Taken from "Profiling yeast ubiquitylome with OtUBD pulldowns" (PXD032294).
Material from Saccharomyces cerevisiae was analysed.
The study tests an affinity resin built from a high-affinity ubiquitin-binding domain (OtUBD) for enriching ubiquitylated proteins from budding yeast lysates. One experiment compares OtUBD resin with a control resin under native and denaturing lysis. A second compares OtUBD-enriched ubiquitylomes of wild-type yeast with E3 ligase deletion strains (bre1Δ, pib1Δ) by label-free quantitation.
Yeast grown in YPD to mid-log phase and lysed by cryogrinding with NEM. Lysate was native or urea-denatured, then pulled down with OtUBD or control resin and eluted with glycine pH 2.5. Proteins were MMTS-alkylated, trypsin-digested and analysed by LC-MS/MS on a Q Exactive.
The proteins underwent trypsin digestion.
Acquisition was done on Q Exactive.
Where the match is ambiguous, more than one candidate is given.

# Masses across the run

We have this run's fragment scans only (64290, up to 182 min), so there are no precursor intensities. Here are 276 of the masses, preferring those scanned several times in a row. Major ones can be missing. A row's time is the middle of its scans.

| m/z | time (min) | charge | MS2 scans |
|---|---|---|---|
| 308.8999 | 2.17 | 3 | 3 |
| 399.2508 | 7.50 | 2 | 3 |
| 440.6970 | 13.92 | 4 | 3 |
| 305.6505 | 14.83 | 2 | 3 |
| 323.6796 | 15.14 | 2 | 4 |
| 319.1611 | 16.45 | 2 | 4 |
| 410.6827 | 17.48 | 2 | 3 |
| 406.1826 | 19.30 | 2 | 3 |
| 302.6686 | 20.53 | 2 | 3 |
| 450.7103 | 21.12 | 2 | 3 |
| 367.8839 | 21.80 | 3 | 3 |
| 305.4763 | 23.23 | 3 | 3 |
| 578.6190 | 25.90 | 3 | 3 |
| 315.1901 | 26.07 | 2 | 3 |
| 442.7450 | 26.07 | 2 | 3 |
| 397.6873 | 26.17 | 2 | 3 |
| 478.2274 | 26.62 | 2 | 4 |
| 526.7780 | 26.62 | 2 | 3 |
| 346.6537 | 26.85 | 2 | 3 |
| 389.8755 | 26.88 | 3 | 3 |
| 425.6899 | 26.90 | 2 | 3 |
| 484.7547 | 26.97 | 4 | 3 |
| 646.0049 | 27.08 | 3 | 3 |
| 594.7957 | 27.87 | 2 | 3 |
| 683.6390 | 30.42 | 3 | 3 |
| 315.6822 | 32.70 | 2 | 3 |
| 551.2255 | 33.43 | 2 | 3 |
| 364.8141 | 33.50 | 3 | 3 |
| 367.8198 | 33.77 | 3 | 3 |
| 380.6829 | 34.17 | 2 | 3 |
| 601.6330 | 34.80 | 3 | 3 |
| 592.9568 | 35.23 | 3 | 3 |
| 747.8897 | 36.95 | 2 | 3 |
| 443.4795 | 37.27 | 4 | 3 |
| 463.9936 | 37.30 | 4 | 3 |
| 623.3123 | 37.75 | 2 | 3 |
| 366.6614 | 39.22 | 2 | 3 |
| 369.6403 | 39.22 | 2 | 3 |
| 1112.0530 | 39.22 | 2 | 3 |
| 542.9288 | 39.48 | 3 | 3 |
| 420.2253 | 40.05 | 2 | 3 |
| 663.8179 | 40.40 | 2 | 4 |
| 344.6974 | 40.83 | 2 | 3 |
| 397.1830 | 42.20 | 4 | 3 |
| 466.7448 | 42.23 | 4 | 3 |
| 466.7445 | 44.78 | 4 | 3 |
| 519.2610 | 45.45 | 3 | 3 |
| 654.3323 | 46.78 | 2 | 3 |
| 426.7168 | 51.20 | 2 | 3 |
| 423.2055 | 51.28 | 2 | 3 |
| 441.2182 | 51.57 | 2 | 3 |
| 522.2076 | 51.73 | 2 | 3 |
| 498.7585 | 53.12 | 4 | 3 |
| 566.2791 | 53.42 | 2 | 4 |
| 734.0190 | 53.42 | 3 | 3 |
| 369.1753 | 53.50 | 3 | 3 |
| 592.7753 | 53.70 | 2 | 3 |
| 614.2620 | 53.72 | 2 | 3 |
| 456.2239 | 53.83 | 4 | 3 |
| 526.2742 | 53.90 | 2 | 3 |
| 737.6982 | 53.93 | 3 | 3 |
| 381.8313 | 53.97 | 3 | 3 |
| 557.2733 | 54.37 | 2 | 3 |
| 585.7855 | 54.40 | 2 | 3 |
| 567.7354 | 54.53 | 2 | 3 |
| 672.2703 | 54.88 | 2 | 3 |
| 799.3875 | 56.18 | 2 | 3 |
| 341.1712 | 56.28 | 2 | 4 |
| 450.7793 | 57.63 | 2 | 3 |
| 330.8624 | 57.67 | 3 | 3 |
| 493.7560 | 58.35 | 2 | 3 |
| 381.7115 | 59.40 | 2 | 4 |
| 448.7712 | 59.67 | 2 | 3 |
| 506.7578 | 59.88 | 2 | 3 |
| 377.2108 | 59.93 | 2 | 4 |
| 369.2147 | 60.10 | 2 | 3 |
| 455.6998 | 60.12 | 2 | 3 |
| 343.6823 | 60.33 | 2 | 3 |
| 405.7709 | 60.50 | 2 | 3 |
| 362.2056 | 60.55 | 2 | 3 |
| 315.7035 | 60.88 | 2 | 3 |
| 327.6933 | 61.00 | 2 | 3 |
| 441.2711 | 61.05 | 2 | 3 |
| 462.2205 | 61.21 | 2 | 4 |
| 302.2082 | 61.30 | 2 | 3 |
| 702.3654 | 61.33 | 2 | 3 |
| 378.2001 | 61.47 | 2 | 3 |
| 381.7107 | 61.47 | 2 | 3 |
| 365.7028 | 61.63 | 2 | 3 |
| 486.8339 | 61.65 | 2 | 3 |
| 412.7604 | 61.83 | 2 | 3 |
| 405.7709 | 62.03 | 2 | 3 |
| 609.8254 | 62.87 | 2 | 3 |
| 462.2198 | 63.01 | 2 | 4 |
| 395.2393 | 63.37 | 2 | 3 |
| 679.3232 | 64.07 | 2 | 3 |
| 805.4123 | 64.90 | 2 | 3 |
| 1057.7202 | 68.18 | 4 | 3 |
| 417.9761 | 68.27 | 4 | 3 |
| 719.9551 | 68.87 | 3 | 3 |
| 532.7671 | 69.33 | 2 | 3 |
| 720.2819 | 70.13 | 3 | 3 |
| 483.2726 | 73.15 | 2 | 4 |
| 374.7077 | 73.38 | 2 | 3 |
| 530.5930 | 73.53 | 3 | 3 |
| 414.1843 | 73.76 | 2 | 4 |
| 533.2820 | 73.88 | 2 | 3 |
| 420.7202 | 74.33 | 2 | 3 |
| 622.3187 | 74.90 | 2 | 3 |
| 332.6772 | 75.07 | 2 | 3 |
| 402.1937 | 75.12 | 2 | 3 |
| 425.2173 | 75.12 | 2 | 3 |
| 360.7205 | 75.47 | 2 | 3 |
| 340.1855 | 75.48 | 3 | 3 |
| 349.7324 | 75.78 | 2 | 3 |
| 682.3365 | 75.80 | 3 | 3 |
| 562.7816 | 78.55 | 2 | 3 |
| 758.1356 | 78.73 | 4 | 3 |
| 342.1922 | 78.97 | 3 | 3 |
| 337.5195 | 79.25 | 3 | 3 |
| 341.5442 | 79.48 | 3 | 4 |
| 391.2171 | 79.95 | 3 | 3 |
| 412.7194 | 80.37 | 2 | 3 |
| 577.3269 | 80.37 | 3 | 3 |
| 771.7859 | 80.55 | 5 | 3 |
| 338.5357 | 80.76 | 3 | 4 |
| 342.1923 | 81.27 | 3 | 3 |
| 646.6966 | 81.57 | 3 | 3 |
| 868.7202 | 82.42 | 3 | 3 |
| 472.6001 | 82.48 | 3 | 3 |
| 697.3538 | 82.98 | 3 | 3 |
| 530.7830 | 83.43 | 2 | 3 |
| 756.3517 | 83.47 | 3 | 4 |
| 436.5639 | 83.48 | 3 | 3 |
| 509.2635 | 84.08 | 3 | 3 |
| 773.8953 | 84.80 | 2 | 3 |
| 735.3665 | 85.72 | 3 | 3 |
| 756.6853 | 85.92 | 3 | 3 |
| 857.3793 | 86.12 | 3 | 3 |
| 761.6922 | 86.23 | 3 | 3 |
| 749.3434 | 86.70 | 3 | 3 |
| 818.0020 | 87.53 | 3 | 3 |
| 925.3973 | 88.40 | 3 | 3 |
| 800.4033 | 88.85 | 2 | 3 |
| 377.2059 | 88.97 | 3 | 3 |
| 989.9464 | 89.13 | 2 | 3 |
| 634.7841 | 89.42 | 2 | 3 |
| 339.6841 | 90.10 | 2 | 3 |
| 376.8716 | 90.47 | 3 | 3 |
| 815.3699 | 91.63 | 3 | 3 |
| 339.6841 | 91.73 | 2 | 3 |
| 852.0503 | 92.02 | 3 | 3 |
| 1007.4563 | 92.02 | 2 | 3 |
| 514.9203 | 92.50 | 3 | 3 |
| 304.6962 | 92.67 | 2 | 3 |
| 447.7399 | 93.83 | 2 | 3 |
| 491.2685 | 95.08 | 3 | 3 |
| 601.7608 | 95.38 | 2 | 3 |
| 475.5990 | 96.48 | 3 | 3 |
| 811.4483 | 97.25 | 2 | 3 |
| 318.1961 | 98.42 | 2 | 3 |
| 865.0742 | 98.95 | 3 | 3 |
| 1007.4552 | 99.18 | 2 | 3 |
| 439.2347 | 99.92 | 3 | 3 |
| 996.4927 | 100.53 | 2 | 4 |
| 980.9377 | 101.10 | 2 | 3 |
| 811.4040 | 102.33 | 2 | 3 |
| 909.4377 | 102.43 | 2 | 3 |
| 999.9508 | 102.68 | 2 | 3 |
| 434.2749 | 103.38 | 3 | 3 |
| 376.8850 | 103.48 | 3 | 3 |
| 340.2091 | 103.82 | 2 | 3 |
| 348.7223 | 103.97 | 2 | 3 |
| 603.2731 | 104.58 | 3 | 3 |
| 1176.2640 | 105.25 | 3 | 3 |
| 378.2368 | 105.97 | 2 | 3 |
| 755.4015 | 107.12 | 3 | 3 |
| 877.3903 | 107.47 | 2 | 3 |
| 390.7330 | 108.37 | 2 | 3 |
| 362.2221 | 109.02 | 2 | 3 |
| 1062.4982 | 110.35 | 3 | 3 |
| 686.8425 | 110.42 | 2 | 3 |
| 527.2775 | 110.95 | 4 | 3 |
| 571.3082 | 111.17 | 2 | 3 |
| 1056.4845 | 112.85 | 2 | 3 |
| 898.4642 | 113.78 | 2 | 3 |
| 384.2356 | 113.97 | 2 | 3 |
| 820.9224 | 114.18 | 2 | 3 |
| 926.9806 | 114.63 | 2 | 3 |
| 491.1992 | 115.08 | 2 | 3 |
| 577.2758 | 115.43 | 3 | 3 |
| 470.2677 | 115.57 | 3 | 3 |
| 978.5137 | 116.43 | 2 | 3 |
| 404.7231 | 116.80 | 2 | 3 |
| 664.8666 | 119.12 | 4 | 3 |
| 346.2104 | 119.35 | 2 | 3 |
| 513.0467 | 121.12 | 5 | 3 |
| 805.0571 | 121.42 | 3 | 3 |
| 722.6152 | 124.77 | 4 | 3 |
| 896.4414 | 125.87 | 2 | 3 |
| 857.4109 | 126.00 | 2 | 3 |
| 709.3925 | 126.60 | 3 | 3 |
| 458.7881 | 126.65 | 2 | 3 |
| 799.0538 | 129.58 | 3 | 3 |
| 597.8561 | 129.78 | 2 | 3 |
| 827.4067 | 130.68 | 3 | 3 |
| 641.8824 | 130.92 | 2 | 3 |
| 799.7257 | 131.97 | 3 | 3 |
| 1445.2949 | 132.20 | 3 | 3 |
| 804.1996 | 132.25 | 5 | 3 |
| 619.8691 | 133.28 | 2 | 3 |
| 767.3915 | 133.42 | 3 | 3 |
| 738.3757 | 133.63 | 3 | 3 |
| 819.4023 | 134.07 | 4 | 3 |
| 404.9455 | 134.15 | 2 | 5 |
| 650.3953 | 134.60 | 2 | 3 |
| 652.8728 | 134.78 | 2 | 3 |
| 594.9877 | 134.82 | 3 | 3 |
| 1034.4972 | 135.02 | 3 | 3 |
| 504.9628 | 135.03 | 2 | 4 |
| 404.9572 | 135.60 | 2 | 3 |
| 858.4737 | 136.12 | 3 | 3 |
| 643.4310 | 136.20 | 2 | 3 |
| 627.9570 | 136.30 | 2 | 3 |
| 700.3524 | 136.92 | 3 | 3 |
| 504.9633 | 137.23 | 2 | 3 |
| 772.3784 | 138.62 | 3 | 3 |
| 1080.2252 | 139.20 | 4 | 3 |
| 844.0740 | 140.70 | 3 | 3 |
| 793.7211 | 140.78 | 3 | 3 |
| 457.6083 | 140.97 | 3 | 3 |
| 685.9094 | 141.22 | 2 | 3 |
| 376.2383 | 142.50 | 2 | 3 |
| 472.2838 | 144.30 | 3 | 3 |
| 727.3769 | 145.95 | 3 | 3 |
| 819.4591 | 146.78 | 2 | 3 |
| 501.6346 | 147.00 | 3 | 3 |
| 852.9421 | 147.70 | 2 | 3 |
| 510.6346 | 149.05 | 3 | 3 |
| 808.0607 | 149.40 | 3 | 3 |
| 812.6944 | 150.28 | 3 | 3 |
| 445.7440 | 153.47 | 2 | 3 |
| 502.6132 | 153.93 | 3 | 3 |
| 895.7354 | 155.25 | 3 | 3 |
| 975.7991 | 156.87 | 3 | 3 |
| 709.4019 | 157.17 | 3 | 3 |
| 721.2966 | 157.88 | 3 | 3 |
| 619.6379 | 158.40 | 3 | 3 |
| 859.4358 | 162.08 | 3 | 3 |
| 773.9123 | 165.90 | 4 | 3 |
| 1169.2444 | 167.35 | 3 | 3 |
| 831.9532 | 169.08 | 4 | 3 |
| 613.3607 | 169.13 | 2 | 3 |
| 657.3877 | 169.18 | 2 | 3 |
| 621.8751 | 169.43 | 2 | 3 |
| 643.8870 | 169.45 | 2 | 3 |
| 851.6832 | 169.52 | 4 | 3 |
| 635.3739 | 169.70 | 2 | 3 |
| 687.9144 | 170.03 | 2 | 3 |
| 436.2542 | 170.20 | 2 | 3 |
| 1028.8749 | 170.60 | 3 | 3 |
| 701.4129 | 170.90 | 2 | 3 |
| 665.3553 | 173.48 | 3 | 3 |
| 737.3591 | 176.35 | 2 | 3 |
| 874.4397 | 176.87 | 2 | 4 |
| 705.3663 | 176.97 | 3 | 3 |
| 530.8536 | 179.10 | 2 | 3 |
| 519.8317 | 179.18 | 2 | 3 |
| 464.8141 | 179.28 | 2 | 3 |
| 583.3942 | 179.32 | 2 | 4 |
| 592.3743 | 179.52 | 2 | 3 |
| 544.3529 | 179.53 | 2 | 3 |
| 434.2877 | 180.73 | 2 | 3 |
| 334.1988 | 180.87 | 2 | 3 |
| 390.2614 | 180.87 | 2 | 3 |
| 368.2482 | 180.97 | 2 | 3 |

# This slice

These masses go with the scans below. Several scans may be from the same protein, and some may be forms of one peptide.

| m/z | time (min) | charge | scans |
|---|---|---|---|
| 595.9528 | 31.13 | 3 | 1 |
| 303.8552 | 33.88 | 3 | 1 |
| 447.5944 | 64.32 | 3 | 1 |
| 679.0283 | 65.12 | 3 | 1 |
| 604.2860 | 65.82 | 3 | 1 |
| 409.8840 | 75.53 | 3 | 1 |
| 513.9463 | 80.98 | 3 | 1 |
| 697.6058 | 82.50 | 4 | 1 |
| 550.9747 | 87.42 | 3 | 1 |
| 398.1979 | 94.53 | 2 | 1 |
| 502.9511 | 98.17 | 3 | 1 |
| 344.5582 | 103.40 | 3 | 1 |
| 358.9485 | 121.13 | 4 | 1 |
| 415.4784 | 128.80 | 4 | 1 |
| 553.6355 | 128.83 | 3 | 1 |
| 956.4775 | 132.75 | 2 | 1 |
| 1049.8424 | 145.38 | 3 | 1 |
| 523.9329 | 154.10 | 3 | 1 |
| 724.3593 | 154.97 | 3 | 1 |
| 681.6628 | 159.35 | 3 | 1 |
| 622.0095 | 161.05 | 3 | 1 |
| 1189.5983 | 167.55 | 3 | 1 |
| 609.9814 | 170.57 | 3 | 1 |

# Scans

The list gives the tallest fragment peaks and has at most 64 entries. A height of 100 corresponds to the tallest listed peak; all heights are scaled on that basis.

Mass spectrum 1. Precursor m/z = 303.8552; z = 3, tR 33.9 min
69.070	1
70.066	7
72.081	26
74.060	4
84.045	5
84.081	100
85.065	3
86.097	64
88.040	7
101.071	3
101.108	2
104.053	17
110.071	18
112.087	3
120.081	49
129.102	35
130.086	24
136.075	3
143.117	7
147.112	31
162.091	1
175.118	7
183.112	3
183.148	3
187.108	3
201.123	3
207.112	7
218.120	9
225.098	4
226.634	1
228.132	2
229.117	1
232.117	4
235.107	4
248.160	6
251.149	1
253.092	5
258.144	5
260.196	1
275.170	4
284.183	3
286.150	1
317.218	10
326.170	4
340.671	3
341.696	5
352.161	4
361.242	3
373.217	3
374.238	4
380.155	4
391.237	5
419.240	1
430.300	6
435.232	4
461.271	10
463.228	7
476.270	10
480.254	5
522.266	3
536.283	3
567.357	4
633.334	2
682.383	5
Candidates, best first: {"KVDHLGIK": "99%"}
From: Carboxypeptidase Y-deficient protein 8 (PEP8, P40335)
Interpreted peaks:
mz,ion
72.08,imm V
74.06,y(1)^2+
84.08,imm K-NH3
86.10,imm L/I
88.04,imm D
101.11,a(1)
110.07,imm H
129.10,y(1)-H2O
130.09,y(1)-NH3
147.11,y(1)
228.13,y(6)^3+
232.12,b(4)-NH3^2+
260.20,y(2)
284.18,y(5)^2+
317.22,y(3)
326.17,b(3)-NH3
341.70,y(6)^2+
352.16,int(VDH)
373.22,b(7)-H2O^2+
430.30,y(4)
463.23,b(4)-NH3
480.25,b(4)
567.36,y(5)
633.33,b(6)-NH3
682.38,y(6)

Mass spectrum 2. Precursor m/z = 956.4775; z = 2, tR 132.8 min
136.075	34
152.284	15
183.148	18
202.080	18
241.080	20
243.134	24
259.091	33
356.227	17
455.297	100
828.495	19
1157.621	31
Candidates, best first: {"KQVVPYLEEAYSNLEE with an M+1 precursor": "85%"}
From: Polyphosphatase (PPX1, P38698)
Interpreted peaks:
mz,ion
136.08,imm Y
202.08,int(SN)
243.13,int(LE)
259.09,y(2)-H2O
356.23,b(3)
455.30,b(4)
828.50,b(7)
1157.62,b(10)

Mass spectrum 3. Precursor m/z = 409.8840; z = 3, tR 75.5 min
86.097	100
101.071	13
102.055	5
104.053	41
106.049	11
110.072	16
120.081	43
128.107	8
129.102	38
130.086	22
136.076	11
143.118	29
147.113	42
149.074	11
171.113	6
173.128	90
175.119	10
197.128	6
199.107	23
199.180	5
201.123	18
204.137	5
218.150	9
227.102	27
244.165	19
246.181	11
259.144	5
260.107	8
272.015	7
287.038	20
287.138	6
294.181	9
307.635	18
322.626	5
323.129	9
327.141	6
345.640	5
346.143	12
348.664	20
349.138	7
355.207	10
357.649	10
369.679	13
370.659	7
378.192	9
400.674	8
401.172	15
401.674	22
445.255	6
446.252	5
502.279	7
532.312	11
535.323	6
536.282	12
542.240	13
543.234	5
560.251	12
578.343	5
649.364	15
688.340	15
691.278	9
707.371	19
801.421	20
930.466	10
Candidates, best first: {"TVPELGEFHAK": "99%"}
From: Trehalose-phosphatase (TPS2, P31688)
Interpreted peaks:
mz,ion
86.10,imm L/I
102.06,imm E
110.07,imm H
120.08,imm F
129.10,y(1)-H2O
130.09,y(1)-NH3
147.11,y(1)
173.13,a(2)
201.12,b(2)
218.15,y(2)
355.21,y(3)
502.28,y(4)
688.34,y(6)
801.42,y(7)
930.47,y(8)

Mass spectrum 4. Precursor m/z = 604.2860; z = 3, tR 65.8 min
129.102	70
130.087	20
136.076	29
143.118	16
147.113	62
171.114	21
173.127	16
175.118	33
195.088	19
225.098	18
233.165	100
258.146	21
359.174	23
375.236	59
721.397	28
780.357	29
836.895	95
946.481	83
Candidates, best first: not identified

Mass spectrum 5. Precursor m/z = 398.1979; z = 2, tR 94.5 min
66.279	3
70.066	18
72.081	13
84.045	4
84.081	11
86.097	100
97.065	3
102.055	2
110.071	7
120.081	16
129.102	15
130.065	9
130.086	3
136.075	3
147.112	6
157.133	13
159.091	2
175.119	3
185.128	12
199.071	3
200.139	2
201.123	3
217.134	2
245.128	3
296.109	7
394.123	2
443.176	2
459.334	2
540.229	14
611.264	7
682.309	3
Candidates, best first: {"LAAPFC[+45.9877]K": "99%"}
From: DnaJ-like chaperone JEM1 (JEM1, P40358)
Interpreted peaks:
mz,ion
70.07,imm P
84.08,imm K-NH3
86.10,imm L/I
120.08,imm F
129.10,y(1)-H2O
130.09,y(1)-NH3
147.11,y(1)
157.13,a(2)
185.13,b(2)
217.13,int(PF-CO)
245.13,int(PF)
296.11,y(2)
394.12,int(PFC[+45.9877])
443.18,y(3)
540.23,y(4)
611.26,y(5)
682.31,y(6)

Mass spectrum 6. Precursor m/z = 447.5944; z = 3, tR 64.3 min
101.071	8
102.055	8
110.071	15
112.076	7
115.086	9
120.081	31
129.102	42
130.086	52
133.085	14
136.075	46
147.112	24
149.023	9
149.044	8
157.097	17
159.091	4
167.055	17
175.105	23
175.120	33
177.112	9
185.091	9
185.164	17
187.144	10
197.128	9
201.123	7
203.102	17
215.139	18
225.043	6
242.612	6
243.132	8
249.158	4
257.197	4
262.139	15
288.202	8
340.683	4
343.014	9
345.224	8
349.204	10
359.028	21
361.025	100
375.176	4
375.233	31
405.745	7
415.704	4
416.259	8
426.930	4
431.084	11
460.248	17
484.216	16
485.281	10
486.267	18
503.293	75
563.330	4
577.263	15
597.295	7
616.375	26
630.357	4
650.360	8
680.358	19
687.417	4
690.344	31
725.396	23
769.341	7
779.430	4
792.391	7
Candidates, best first: {"KKGFTYIQSIR": "99%"}
From: Inorganic phosphate transporter PHO86 (PHO86, P46956)
Interpreted peaks:
mz,ion
101.07,imm Q
120.08,imm F
129.10,b(2)^2+
136.08,imm Y
175.12,y(1)
257.20,b(2)
288.20,y(2)
375.23,y(3)
485.28,y(4)-H2O
486.27,y(4)-NH3
503.29,y(4)
616.38,y(5)
725.40,b(6)

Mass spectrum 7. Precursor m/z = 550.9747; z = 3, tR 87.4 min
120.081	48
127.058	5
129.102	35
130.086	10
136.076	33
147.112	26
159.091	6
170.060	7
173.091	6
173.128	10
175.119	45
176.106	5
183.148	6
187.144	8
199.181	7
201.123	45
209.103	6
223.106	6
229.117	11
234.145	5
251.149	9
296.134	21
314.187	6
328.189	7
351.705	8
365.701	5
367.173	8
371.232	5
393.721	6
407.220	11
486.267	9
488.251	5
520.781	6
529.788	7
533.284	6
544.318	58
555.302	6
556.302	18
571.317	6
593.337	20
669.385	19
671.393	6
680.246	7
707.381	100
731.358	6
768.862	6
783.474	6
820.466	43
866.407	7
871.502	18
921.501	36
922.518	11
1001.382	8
Candidates, best first: {"TGHALLHTLYGQALR": "99%"}
From: Succinate dehydrogenase [ubiquinone] flavoprotein subunit, mitochondrial (SDH1, Q00711)
Interpreted peaks:
mz,ion
136.08,imm Y
175.12,y(1)
209.10,int(HA)
251.15,int(LH)
296.13,b(3)
365.70,b(7)^2+
367.17,b(4)
407.22,b(8)-H2O^2+
520.78,y(9)-H2O^2+
529.79,y(9)^2+
544.32,y(5)
593.34,b(6)
669.39,y(12)-H2O^2+
707.38,y(6)
820.47,y(7)
921.50,y(8)

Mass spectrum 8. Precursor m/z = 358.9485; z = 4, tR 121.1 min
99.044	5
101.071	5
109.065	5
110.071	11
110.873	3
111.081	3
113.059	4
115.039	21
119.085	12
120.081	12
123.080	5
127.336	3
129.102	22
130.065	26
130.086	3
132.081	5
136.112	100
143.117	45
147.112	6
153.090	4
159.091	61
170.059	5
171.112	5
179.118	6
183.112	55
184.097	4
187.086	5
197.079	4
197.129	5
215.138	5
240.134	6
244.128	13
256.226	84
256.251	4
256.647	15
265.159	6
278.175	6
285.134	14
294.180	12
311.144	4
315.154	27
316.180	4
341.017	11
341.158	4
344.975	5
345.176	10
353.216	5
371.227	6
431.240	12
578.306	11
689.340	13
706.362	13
Candidates, best first: {"KELWGLQFHFK": "99%"}
From: Inorganic phosphate transporter PHO86 (PHO86, P46956)
Interpreted peaks:
mz,ion
101.07,imm Q
110.07,imm H
120.08,imm F
129.10,y(1)-H2O
130.09,y(1)-NH3
147.11,y(1)
159.09,imm W
240.13,b(2)-H2O
294.18,y(2)
345.18,y(5)-NH3^2+
353.22,b(3)-H2O
371.23,b(3)
431.24,y(3)
578.31,y(4)
689.34,y(5)-NH3
706.36,y(5)

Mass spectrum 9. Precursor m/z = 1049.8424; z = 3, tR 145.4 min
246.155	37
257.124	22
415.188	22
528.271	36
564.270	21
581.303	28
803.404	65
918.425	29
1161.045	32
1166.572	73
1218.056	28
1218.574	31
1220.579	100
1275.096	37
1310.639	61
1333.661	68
Candidates, best first: {"SAAGQLALDLAN[+0.9840]SGDESNVISSKDWELEAR": "45%", "SAAGQLALDLANSGDESN[+0.9840]VISSKDWELEAR": "35%"}
The peaks do not settle the modification site.
From: Nucleoporin NUP84 (NUP84, P52891), if the peptide is right
Interpreted peaks under the best match:
mz,ion
246.16,y(2)
257.12,int(AGQ)
415.19,b(5)
528.27,b(6)
581.30,b(7)-H2O
803.40,y(6)
918.43,y(7)
1161.05,y(21)^2+
1218.57,y(22)^2+
1220.58,y(10)
1275.10,y(23)^2+
1310.64,y(24)^2+
1333.66,y(11)

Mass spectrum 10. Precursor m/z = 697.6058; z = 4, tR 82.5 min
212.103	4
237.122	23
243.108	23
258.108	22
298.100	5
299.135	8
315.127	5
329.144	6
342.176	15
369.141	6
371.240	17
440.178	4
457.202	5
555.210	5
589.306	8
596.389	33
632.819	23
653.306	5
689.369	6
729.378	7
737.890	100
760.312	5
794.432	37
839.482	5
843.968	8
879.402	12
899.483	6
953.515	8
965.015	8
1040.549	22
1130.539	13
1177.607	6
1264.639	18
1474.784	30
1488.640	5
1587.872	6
Candidates, best first: {"STQGEAADVNQVLPISHSNNEPKPVR": "99%"}
From: Carboxypeptidase Y-deficient protein 8 (PEP8, P40335)
Interpreted peaks:
mz,ion
243.11,int(NQ)
258.11,int(GEA)
299.14,b(3)-H2O
315.13,int(QGE)
329.14,int(DVN)
342.18,int(VNQ)
371.24,y(3)
457.20,int(DVNQ)
589.31,y(10)^2+
596.39,y(5)
632.82,y(11)^2+
689.37,y(12)^2+
729.38,y(13)-NH3^2+
737.89,y(13)^2+
760.31,b(8)
794.43,y(14)^2+
839.48,y(7)
843.97,y(15)^2+
899.48,y(16)-NH3^2+
953.52,y(8)
965.02,y(17)^2+
1040.55,y(9)
1177.61,y(10)
1264.64,y(11)
1474.78,y(13)
1587.87,y(14)

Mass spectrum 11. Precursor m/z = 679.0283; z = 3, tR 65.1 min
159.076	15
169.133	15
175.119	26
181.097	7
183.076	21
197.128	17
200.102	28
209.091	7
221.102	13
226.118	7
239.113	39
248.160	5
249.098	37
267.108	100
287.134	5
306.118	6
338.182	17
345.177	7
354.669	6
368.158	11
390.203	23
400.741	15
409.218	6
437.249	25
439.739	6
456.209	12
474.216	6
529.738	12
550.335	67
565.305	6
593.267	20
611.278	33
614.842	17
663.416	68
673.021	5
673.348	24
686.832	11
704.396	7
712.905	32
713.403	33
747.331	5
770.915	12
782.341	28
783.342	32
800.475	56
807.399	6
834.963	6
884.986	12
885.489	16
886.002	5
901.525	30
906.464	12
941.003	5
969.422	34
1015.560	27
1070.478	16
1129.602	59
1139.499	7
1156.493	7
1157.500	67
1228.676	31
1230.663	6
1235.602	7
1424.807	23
Candidates, best first: {"HETKDPVVNNTHIIVYR": "99%"}
From: Inorganic phosphate transporter PHO86 (PHO86, P46956)
Interpreted peaks:
mz,ion
169.13,int(PV-CO)
175.12,y(1)
197.13,int(PV)
239.11,a(2)
249.10,b(2)-H2O
267.11,b(2)
338.18,y(2)
345.18,int(TKD)
354.67,b(6)^2+
368.16,b(3)
400.74,y(6)^2+
437.25,y(3)
474.22,int(ETKD)
550.34,y(4)
565.31,y(9)^2+
593.27,b(5)-H2O
611.28,b(5)
614.84,y(10)^2+
663.42,y(5)
673.02,p-H2O^3+
673.35,p-NH3^3+
686.83,b(12)^2+
704.40,y(12)-NH3^2+
712.91,y(12)^2+
713.40,y(12)^2+ M+1
800.48,y(6)
807.40,b(7)
884.99,y(15)^2+
885.49,y(15)^2+ M+1
901.53,y(7)
906.46,b(8)
941.00,y(16)-NH3^2+
1015.56,y(8)
1129.60,y(9)
1228.68,y(10)
1235.60,b(11)
1424.81,y(12)
Looks chimeric with: AQSTWGNSDFSR, 2+, precursor 678.30. Ions: b(2) 200.10, b(3) 287.13, y(3) 409.22, y(7) 782.34, y(10) 1156.49

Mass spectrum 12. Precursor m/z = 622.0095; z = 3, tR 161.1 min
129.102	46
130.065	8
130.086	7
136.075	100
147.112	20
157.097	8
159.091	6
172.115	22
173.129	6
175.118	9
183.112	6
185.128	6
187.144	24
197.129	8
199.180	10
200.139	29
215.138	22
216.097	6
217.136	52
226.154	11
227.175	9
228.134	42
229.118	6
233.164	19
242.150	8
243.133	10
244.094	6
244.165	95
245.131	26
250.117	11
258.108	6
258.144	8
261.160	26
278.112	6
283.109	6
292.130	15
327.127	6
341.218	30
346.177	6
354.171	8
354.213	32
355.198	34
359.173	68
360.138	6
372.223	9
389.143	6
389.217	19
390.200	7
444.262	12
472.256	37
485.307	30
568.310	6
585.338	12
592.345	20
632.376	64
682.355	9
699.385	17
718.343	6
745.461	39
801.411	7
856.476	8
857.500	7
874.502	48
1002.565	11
Candidates, best first: {"MLNLLNYQELFIQPK": "90%"}
From: Nucleoporin NUP188 (NUP188, P52593)
Interpreted peaks:
mz,ion
129.10,y(1)-H2O
130.09,y(1)-NH3
136.08,imm Y
147.11,y(1)
199.18,int(LL-CO)
200.14,int(LN-CO)
215.14,int(EL-CO)
217.14,a(2)
226.15,y(2)-H2O
227.18,int(LL)
228.13,int(LN)
233.16,int(LF-CO)
242.15,int(IQ)
243.13,int(EL)
244.17,y(2)
245.13,b(2)
250.12,int(NY-CO)
258.11,int(QE)
261.16,int(LF)
278.11,int(NY)
292.13,int(YQ)
341.22,int(LNL)
354.21,y(3)-H2O
355.20,y(3)-NH3
359.17,b(3)
372.22,y(3)
389.22,int(FIQ)
390.20,int(ELF)
444.26,a(4)
472.26,b(4)
485.31,y(4)
568.31,b(5)-NH3
585.34,b(5)
632.38,y(5)
682.36,b(6)-NH3
699.39,b(6)
745.46,y(6)
874.50,y(7)
1002.57,y(8)

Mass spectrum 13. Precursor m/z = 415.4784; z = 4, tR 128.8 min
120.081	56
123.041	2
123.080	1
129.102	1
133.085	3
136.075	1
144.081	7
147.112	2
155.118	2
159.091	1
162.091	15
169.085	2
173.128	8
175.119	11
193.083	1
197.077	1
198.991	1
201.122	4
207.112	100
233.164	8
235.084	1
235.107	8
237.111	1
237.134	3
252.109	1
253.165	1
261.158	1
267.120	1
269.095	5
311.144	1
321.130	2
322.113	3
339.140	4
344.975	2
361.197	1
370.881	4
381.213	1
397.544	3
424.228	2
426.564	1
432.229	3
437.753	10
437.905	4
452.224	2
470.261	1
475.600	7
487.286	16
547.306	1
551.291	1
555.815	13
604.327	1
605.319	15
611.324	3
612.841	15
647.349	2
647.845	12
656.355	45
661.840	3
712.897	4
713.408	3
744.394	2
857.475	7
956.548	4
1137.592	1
Candidates, best first: {"SFLSNHVLRPFWR": "99%"}
From: Cholinephosphotransferase 1 (CPT1, P17898)
Interpreted peaks:
mz,ion
120.08,imm F
159.09,imm W
173.13,int(LS-CO)
175.12,y(1)
201.12,int(LS)
207.11,a(2)
233.16,int(FL-CO)
235.11,b(2)
237.13,int(HV)
252.11,int(NH)
261.16,int(FL)
321.13,int(SNH-H2O)
339.14,int(SNH)
361.20,y(2)
370.88,y(8)^3+
381.21,y(5)^2+
437.75,y(6)^2+
437.91,y(10)^3+
452.22,int(LSNH)
475.60,y(11)^3+
487.29,y(7)^2+
547.31,y(8)-NH3^2+
555.82,y(8)^2+
604.33,y(9)-NH3^2+
605.32,y(4)
612.84,y(9)^2+
647.35,y(10)-H2O^2+
647.85,y(10)-NH3^2+
656.36,y(10)^2+
712.90,y(11)^2+
744.39,y(5)-NH3
857.48,y(6)-NH3
956.55,y(7)-NH3

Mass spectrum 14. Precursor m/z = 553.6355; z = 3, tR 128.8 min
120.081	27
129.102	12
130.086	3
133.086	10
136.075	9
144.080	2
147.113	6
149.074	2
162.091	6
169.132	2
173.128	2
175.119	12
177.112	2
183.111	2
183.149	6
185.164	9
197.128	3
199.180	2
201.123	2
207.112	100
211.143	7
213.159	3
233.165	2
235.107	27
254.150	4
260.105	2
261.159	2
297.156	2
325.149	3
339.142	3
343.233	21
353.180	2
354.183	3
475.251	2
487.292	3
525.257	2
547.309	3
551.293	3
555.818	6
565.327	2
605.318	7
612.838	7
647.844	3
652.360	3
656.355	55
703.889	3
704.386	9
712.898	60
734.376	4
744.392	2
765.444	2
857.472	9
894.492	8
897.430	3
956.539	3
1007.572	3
The same neutral mass as scan 13, at another charge and at about the same time. Shared peaks include that scan's b(2), y(1), y(4), y(7)^2+, y(8)^2+, y(9)^2+, y(10)^2+ and y(11)^2+.
Candidates, best first: {"SFLSNHVLRPFWR": "99%"}
From: Cholinephosphotransferase 1 (CPT1, P17898)
Interpreted peaks:
mz,ion
120.08,imm F
173.13,int(LS-CO)
175.12,y(1)
183.11,int(LS-H2O)
185.16,int(VL-CO)
201.12,int(LS)
207.11,a(2)
213.16,int(VL)
233.17,int(FL-CO)
235.11,b(2)
261.16,int(FL)
339.14,int(SNH)
487.29,y(7)^2+
547.31,y(8)-NH3^2+
555.82,y(8)^2+
605.32,y(4)
612.84,y(9)^2+
647.84,y(10)-NH3^2+
656.36,y(10)^2+
703.89,y(11)-H2O^2+
704.39,y(11)-NH3^2+
712.90,y(11)^2+
734.38,b(12)-NH3^2+
744.39,y(5)-NH3
857.47,y(6)-NH3
956.54,y(7)-NH3

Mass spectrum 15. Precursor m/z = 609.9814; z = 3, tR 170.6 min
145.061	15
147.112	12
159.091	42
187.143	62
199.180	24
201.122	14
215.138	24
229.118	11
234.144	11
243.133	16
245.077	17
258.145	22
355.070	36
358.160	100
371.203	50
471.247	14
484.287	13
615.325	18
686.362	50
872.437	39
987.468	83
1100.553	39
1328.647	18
Candidates, best first: {"SGIIEDLIDWAMLHSK": "99%"}
From: Inorganic phosphate transporter PHO86 (PHO86, P46956)
Interpreted peaks:
mz,ion
145.06,b(2)
147.11,y(1)
159.09,imm W
201.12,int(DL-CO)
215.14,int(IE-CO)
229.12,int(DL)
234.14,y(2)
243.13,int(IE)
245.08,int(ED)
258.15,b(3)
358.16,int(IED)
371.20,y(3)
484.29,y(4)
615.33,y(5)
686.36,y(6)
872.44,y(7)
987.47,y(8)
1100.55,y(9)
1328.65,y(11)

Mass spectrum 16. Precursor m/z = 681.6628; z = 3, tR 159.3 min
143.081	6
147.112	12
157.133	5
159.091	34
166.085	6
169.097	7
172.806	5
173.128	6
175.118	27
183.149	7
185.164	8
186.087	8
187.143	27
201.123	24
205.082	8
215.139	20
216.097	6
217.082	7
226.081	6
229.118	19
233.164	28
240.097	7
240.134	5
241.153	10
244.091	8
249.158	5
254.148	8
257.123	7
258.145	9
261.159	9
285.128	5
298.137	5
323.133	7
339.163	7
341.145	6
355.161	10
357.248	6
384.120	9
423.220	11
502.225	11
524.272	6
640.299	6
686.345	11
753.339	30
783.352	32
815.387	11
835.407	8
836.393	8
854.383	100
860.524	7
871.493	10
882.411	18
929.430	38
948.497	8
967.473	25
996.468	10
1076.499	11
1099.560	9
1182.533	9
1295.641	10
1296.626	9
Candidates, best first: {"APEQFIENFLTNDTFEK": "99%"}
From: Nucleoporin NUP188 (NUP188, P52593)
Interpreted peaks:
mz,ion
147.11,y(1)
169.10,b(2)
258.15,y(2)-H2O
298.14,b(3)
355.16,int(PEQ)
423.22,y(3)
502.23,int(PEQF)
524.27,y(4)
686.35,b(6)
753.34,y(6)
815.39,b(7)
854.38,y(7)
929.43,b(8)
967.47,y(8)
1076.50,b(9)

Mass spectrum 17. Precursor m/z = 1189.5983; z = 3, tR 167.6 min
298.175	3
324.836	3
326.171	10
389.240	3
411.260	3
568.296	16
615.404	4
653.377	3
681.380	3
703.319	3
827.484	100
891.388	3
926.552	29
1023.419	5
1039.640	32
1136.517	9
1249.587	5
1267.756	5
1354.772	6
Candidates, best first: {"SSLNDLDYDLIADTITNSSSSSDIIVPDLIELK": "90%"}
From: Nucleoporin NUP188 (NUP188, P52593)
Interpreted peaks:
mz,ion
326.17,int(PDL)
389.24,y(3)
568.30,int(PDLIE)
615.40,y(5)
681.38,int(PDLIEL)
827.48,y(7)
891.39,b(8)-NH3
926.55,y(8)
1023.42,b(9)
1039.64,y(9)
1136.52,b(10)
1249.59,b(11)
1267.76,y(11)
1354.77,y(12)

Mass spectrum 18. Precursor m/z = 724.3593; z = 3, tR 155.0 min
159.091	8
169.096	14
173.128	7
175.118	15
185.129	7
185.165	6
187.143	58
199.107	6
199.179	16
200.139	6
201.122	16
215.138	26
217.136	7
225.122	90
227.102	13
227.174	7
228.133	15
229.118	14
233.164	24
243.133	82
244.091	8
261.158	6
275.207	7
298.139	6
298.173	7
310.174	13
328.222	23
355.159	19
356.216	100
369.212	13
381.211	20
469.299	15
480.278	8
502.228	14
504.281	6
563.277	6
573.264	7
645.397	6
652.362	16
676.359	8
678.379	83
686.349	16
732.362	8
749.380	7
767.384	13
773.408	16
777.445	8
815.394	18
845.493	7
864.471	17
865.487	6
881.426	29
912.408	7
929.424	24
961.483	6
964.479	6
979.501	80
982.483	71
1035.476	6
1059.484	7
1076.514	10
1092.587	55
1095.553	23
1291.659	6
Compared with scan 16, the neutral mass is about 128.09 Da heavier. Recurring here: that scan's b(2), b(3), b(6), b(7), b(8) and b(9). Shifted by that mass: that scan's y(1) to 275.21 (y(2) here), y(4) to 652.36 (y(5) here), y(6) to 881.43 (y(7) here), y(7) to 982.48 (y(8) here), y(8) to 1095.55 (y(9) here).
Candidates, best first: {"APEQFIENFLTNDTFEKK": "99%"}
From: Nucleoporin NUP188 (NUP188, P52593)
Interpreted peaks:
mz,ion
169.10,b(2)
275.21,y(2)
298.14,b(3)
355.16,int(PEQ)
502.23,int(PEQF)
573.26,b(5)
652.36,y(5)
686.35,b(6)
749.38,y(6)-H2O
767.38,y(6)
815.39,b(7)
881.43,y(7)
912.41,b(8)-NH3
929.42,b(8)
964.48,y(8)-H2O
982.48,y(8)
1059.48,b(9)-NH3
1076.51,b(9)
1095.55,y(9)

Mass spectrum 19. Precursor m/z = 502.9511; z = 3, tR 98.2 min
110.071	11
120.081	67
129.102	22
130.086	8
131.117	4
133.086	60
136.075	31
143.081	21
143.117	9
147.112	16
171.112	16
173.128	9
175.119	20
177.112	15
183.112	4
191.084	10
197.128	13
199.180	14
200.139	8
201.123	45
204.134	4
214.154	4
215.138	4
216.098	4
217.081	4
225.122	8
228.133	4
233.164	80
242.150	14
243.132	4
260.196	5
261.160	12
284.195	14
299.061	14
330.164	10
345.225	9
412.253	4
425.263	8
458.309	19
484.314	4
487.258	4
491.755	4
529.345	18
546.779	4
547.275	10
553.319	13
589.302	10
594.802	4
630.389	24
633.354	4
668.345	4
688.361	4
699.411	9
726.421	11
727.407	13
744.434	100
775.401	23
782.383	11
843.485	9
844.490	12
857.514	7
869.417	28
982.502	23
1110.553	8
Candidates, best first: {"IGLIQLSNDQHLR": "99%"}
From: DnaJ-like chaperone JEM1 (JEM1, P40358)
Interpreted peaks:
mz,ion
110.07,imm H
143.12,a(2)
171.11,b(2)
175.12,y(1)
284.20,b(3)
425.26,y(3)
491.76,y(8)^2+
546.78,y(9)-H2O^2+
547.28,y(9)-NH3^2+
553.32,y(4)
668.35,y(5)
782.38,y(6)
869.42,y(7)
982.50,y(8)
1110.55,y(9)
Looks chimeric with: FINTALLGR, 2+, precursor 502.80. Ions: b(2) 261.16, y(3) 345.23, y(4) 458.31, y(5) 529.35, y(6) 630.39, y(7) 744.43, y(8) 857.51

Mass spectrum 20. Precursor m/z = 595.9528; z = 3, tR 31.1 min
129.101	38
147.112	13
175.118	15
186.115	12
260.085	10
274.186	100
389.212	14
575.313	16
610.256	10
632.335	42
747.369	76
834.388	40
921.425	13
Candidates, best first: {"KVTSSTSSSSSN[+0.9840]GSVDVR": "90%"}
From: Carboxypeptidase Y-deficient protein 8 (PEP8, P40335)
Interpreted peaks:
mz,ion
175.12,y(1)
260.09,int(SN[+0.9840]G)
274.19,y(2)
389.21,y(3)
575.31,y(5)
632.34,y(6)
747.37,y(7)
834.39,y(8)
921.43,y(9)

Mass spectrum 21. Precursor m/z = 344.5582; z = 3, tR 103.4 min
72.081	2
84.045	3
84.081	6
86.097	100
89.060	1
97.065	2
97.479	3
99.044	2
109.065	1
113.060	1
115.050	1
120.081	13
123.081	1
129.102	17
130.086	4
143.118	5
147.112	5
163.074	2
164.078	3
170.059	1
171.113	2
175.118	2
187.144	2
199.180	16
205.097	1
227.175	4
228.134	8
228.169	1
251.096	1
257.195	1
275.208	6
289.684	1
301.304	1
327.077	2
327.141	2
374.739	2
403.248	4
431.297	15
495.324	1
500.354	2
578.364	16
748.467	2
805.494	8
Candidates, best first: {"LLGGLFGVKK": "99%"}
From: Inorganic phosphate transporter PHO86 (PHO86, P46956)
Interpreted peaks:
mz,ion
72.08,imm V
84.08,imm K-NH3
86.10,imm L/I
115.05,int(GG)
120.08,imm F
129.10,y(1)-H2O
130.09,y(1)-NH3
143.12,int(LG-CO)
147.11,y(1)
171.11,int(LG)
199.18,a(2)
205.10,int(FG)
227.18,b(2)
228.13,int(LGG)
228.17,int(VK)
257.20,y(2)-H2O
275.21,y(2)
289.68,y(5)^2+
374.74,y(7)^2+
403.25,y(8)^2+
431.30,y(4)
578.36,y(5)
748.47,y(7)
805.49,y(8)

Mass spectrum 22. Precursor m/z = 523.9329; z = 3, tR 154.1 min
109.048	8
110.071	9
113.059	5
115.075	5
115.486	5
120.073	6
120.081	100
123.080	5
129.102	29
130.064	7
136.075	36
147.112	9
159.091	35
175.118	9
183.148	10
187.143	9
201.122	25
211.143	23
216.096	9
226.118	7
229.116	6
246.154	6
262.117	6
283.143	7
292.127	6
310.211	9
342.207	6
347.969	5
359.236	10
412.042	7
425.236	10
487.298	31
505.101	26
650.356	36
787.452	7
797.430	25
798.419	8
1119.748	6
Candidates, best first: {"NTGSVAGWFYQLAR": "99%"}
From: Inorganic phosphate transporter PHO86 (PHO86, P46956)
Interpreted peaks:
mz,ion
120.08,imm F
136.08,imm Y
159.09,imm W
175.12,y(1)
216.10,b(2)
246.15,y(2)
292.13,int(YQ)
342.21,y(3)-NH3
359.24,y(3)
487.30,y(4)
650.36,y(5)
797.43,y(6)

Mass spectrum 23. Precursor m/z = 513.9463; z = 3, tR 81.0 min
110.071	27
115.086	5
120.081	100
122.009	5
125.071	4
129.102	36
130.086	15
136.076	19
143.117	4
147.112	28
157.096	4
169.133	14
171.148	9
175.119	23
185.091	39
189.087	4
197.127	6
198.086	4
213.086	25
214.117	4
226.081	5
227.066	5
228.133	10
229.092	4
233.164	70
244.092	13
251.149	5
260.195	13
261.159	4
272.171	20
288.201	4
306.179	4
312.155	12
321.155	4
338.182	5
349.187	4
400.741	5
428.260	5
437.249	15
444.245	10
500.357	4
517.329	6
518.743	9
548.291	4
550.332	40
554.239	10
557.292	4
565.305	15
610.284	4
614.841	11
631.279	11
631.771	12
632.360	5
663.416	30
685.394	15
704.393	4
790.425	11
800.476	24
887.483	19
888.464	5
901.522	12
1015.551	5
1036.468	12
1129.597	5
Relative to scan 11, this peptide measures about 495.25 Da lighter. Shared peaks include scan 11's y(4), y(5), y(6), y(6)^2+, y(7), y(9), y(9)^2+ and y(10)^2+. Shifted by that mass: scan 11's b(7) to 312.16 (b(3) here).
Candidates, best first: {"DPVVNNTHIIVYR": "99%"}
From: Inorganic phosphate transporter PHO86 (PHO86, P46956)
Interpreted peaks:
mz,ion
110.07,imm H
136.08,imm Y
175.12,y(1)
185.09,a(2)
213.09,b(2)
312.16,b(3)
321.16,y(2)-NH3
338.18,y(2)
400.74,y(6)^2+
437.25,y(3)
550.33,y(4)
565.31,y(9)^2+
614.84,y(10)^2+
663.42,y(5)
704.39,y(12)-NH3^2+
800.48,y(6)
901.52,y(7)
1129.60,y(9)

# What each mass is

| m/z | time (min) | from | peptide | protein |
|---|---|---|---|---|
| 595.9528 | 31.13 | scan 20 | KVTSSTSSSSSN[+0.9840]GSVDVR | PEP8 |
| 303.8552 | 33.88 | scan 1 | KVDHLGIK | PEP8 |
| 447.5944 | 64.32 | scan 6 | KKGFTYIQSIR | PHO86 |
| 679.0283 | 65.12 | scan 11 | HETKDPVVNNTHIIVYR | PHO86 |
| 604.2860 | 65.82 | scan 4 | unassigned | - |
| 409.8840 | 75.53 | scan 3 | TVPELGEFHAK | TPS2 |
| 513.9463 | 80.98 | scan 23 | DPVVNNTHIIVYR | PHO86 |
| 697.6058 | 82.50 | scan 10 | STQGEAADVNQVLPISHSNNEPKPVR | PEP8 |
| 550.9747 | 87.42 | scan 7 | TGHALLHTLYGQALR | SDH1 |
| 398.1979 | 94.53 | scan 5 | LAAPFC[+45.9877]K | JEM1 |
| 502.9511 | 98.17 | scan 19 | IGLIQLSNDQHLR | JEM1 |
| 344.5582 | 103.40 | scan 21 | LLGGLFGVKK | PHO86 |
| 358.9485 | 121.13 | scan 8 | KELWGLQFHFK | PHO86 |
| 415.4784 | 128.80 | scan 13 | SFLSNHVLRPFWR | CPT1 |
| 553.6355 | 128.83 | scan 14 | SFLSNHVLRPFWR | CPT1 |
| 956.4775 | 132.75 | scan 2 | KQVVPYLEEAYSNLEE with an M+1 precursor | PPX1 |
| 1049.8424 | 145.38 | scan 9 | SAAGQLALDLAN[+0.9840]SGDESNVISSKDWELEAR (only a guess) | NUP84, if the peptide is right |
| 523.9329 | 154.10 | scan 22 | NTGSVAGWFYQLAR | PHO86 |
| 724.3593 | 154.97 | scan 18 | APEQFIENFLTNDTFEKK | NUP188 |
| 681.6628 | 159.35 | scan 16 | APEQFIENFLTNDTFEK | NUP188 |
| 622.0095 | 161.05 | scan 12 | MLNLLNYQELFIQPK | NUP188 |
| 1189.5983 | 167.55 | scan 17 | SSLNDLDYDLIADTITNSSSSSDIIVPDLIELK | NUP188 |
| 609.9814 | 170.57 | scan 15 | SGIIEDLIDWAMLHSK | PHO86 |

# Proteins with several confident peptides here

- Scans 1, 10 and 20: 3 peptides of Carboxypeptidase Y-deficient protein 8 (PEP8, P40335). These scans cover residues 64-71, 93-110 and 223-248 of its 379 residues.
- Scans 5 and 19: 2 peptides of DnaJ-like chaperone JEM1 (JEM1, P40358). These scans cover residues 83-95 and 394-400 of its 645 residues.
- Scans 6, 8, 11, 15, 21, 22 and 23: 7 peptides of Inorganic phosphate transporter PHO86 (PHO86, P46956). These scans cover residues 100-113, 172-188, 225-240, 271-281 and 287-306 of its 311 residues.
- Scans 12, 16, 17 and 18: 4 peptides of Nucleoporin NUP188 (NUP188, P52593). These scans cover residues 407-424, 468-500 and 1560-1574 of its 1655 residues.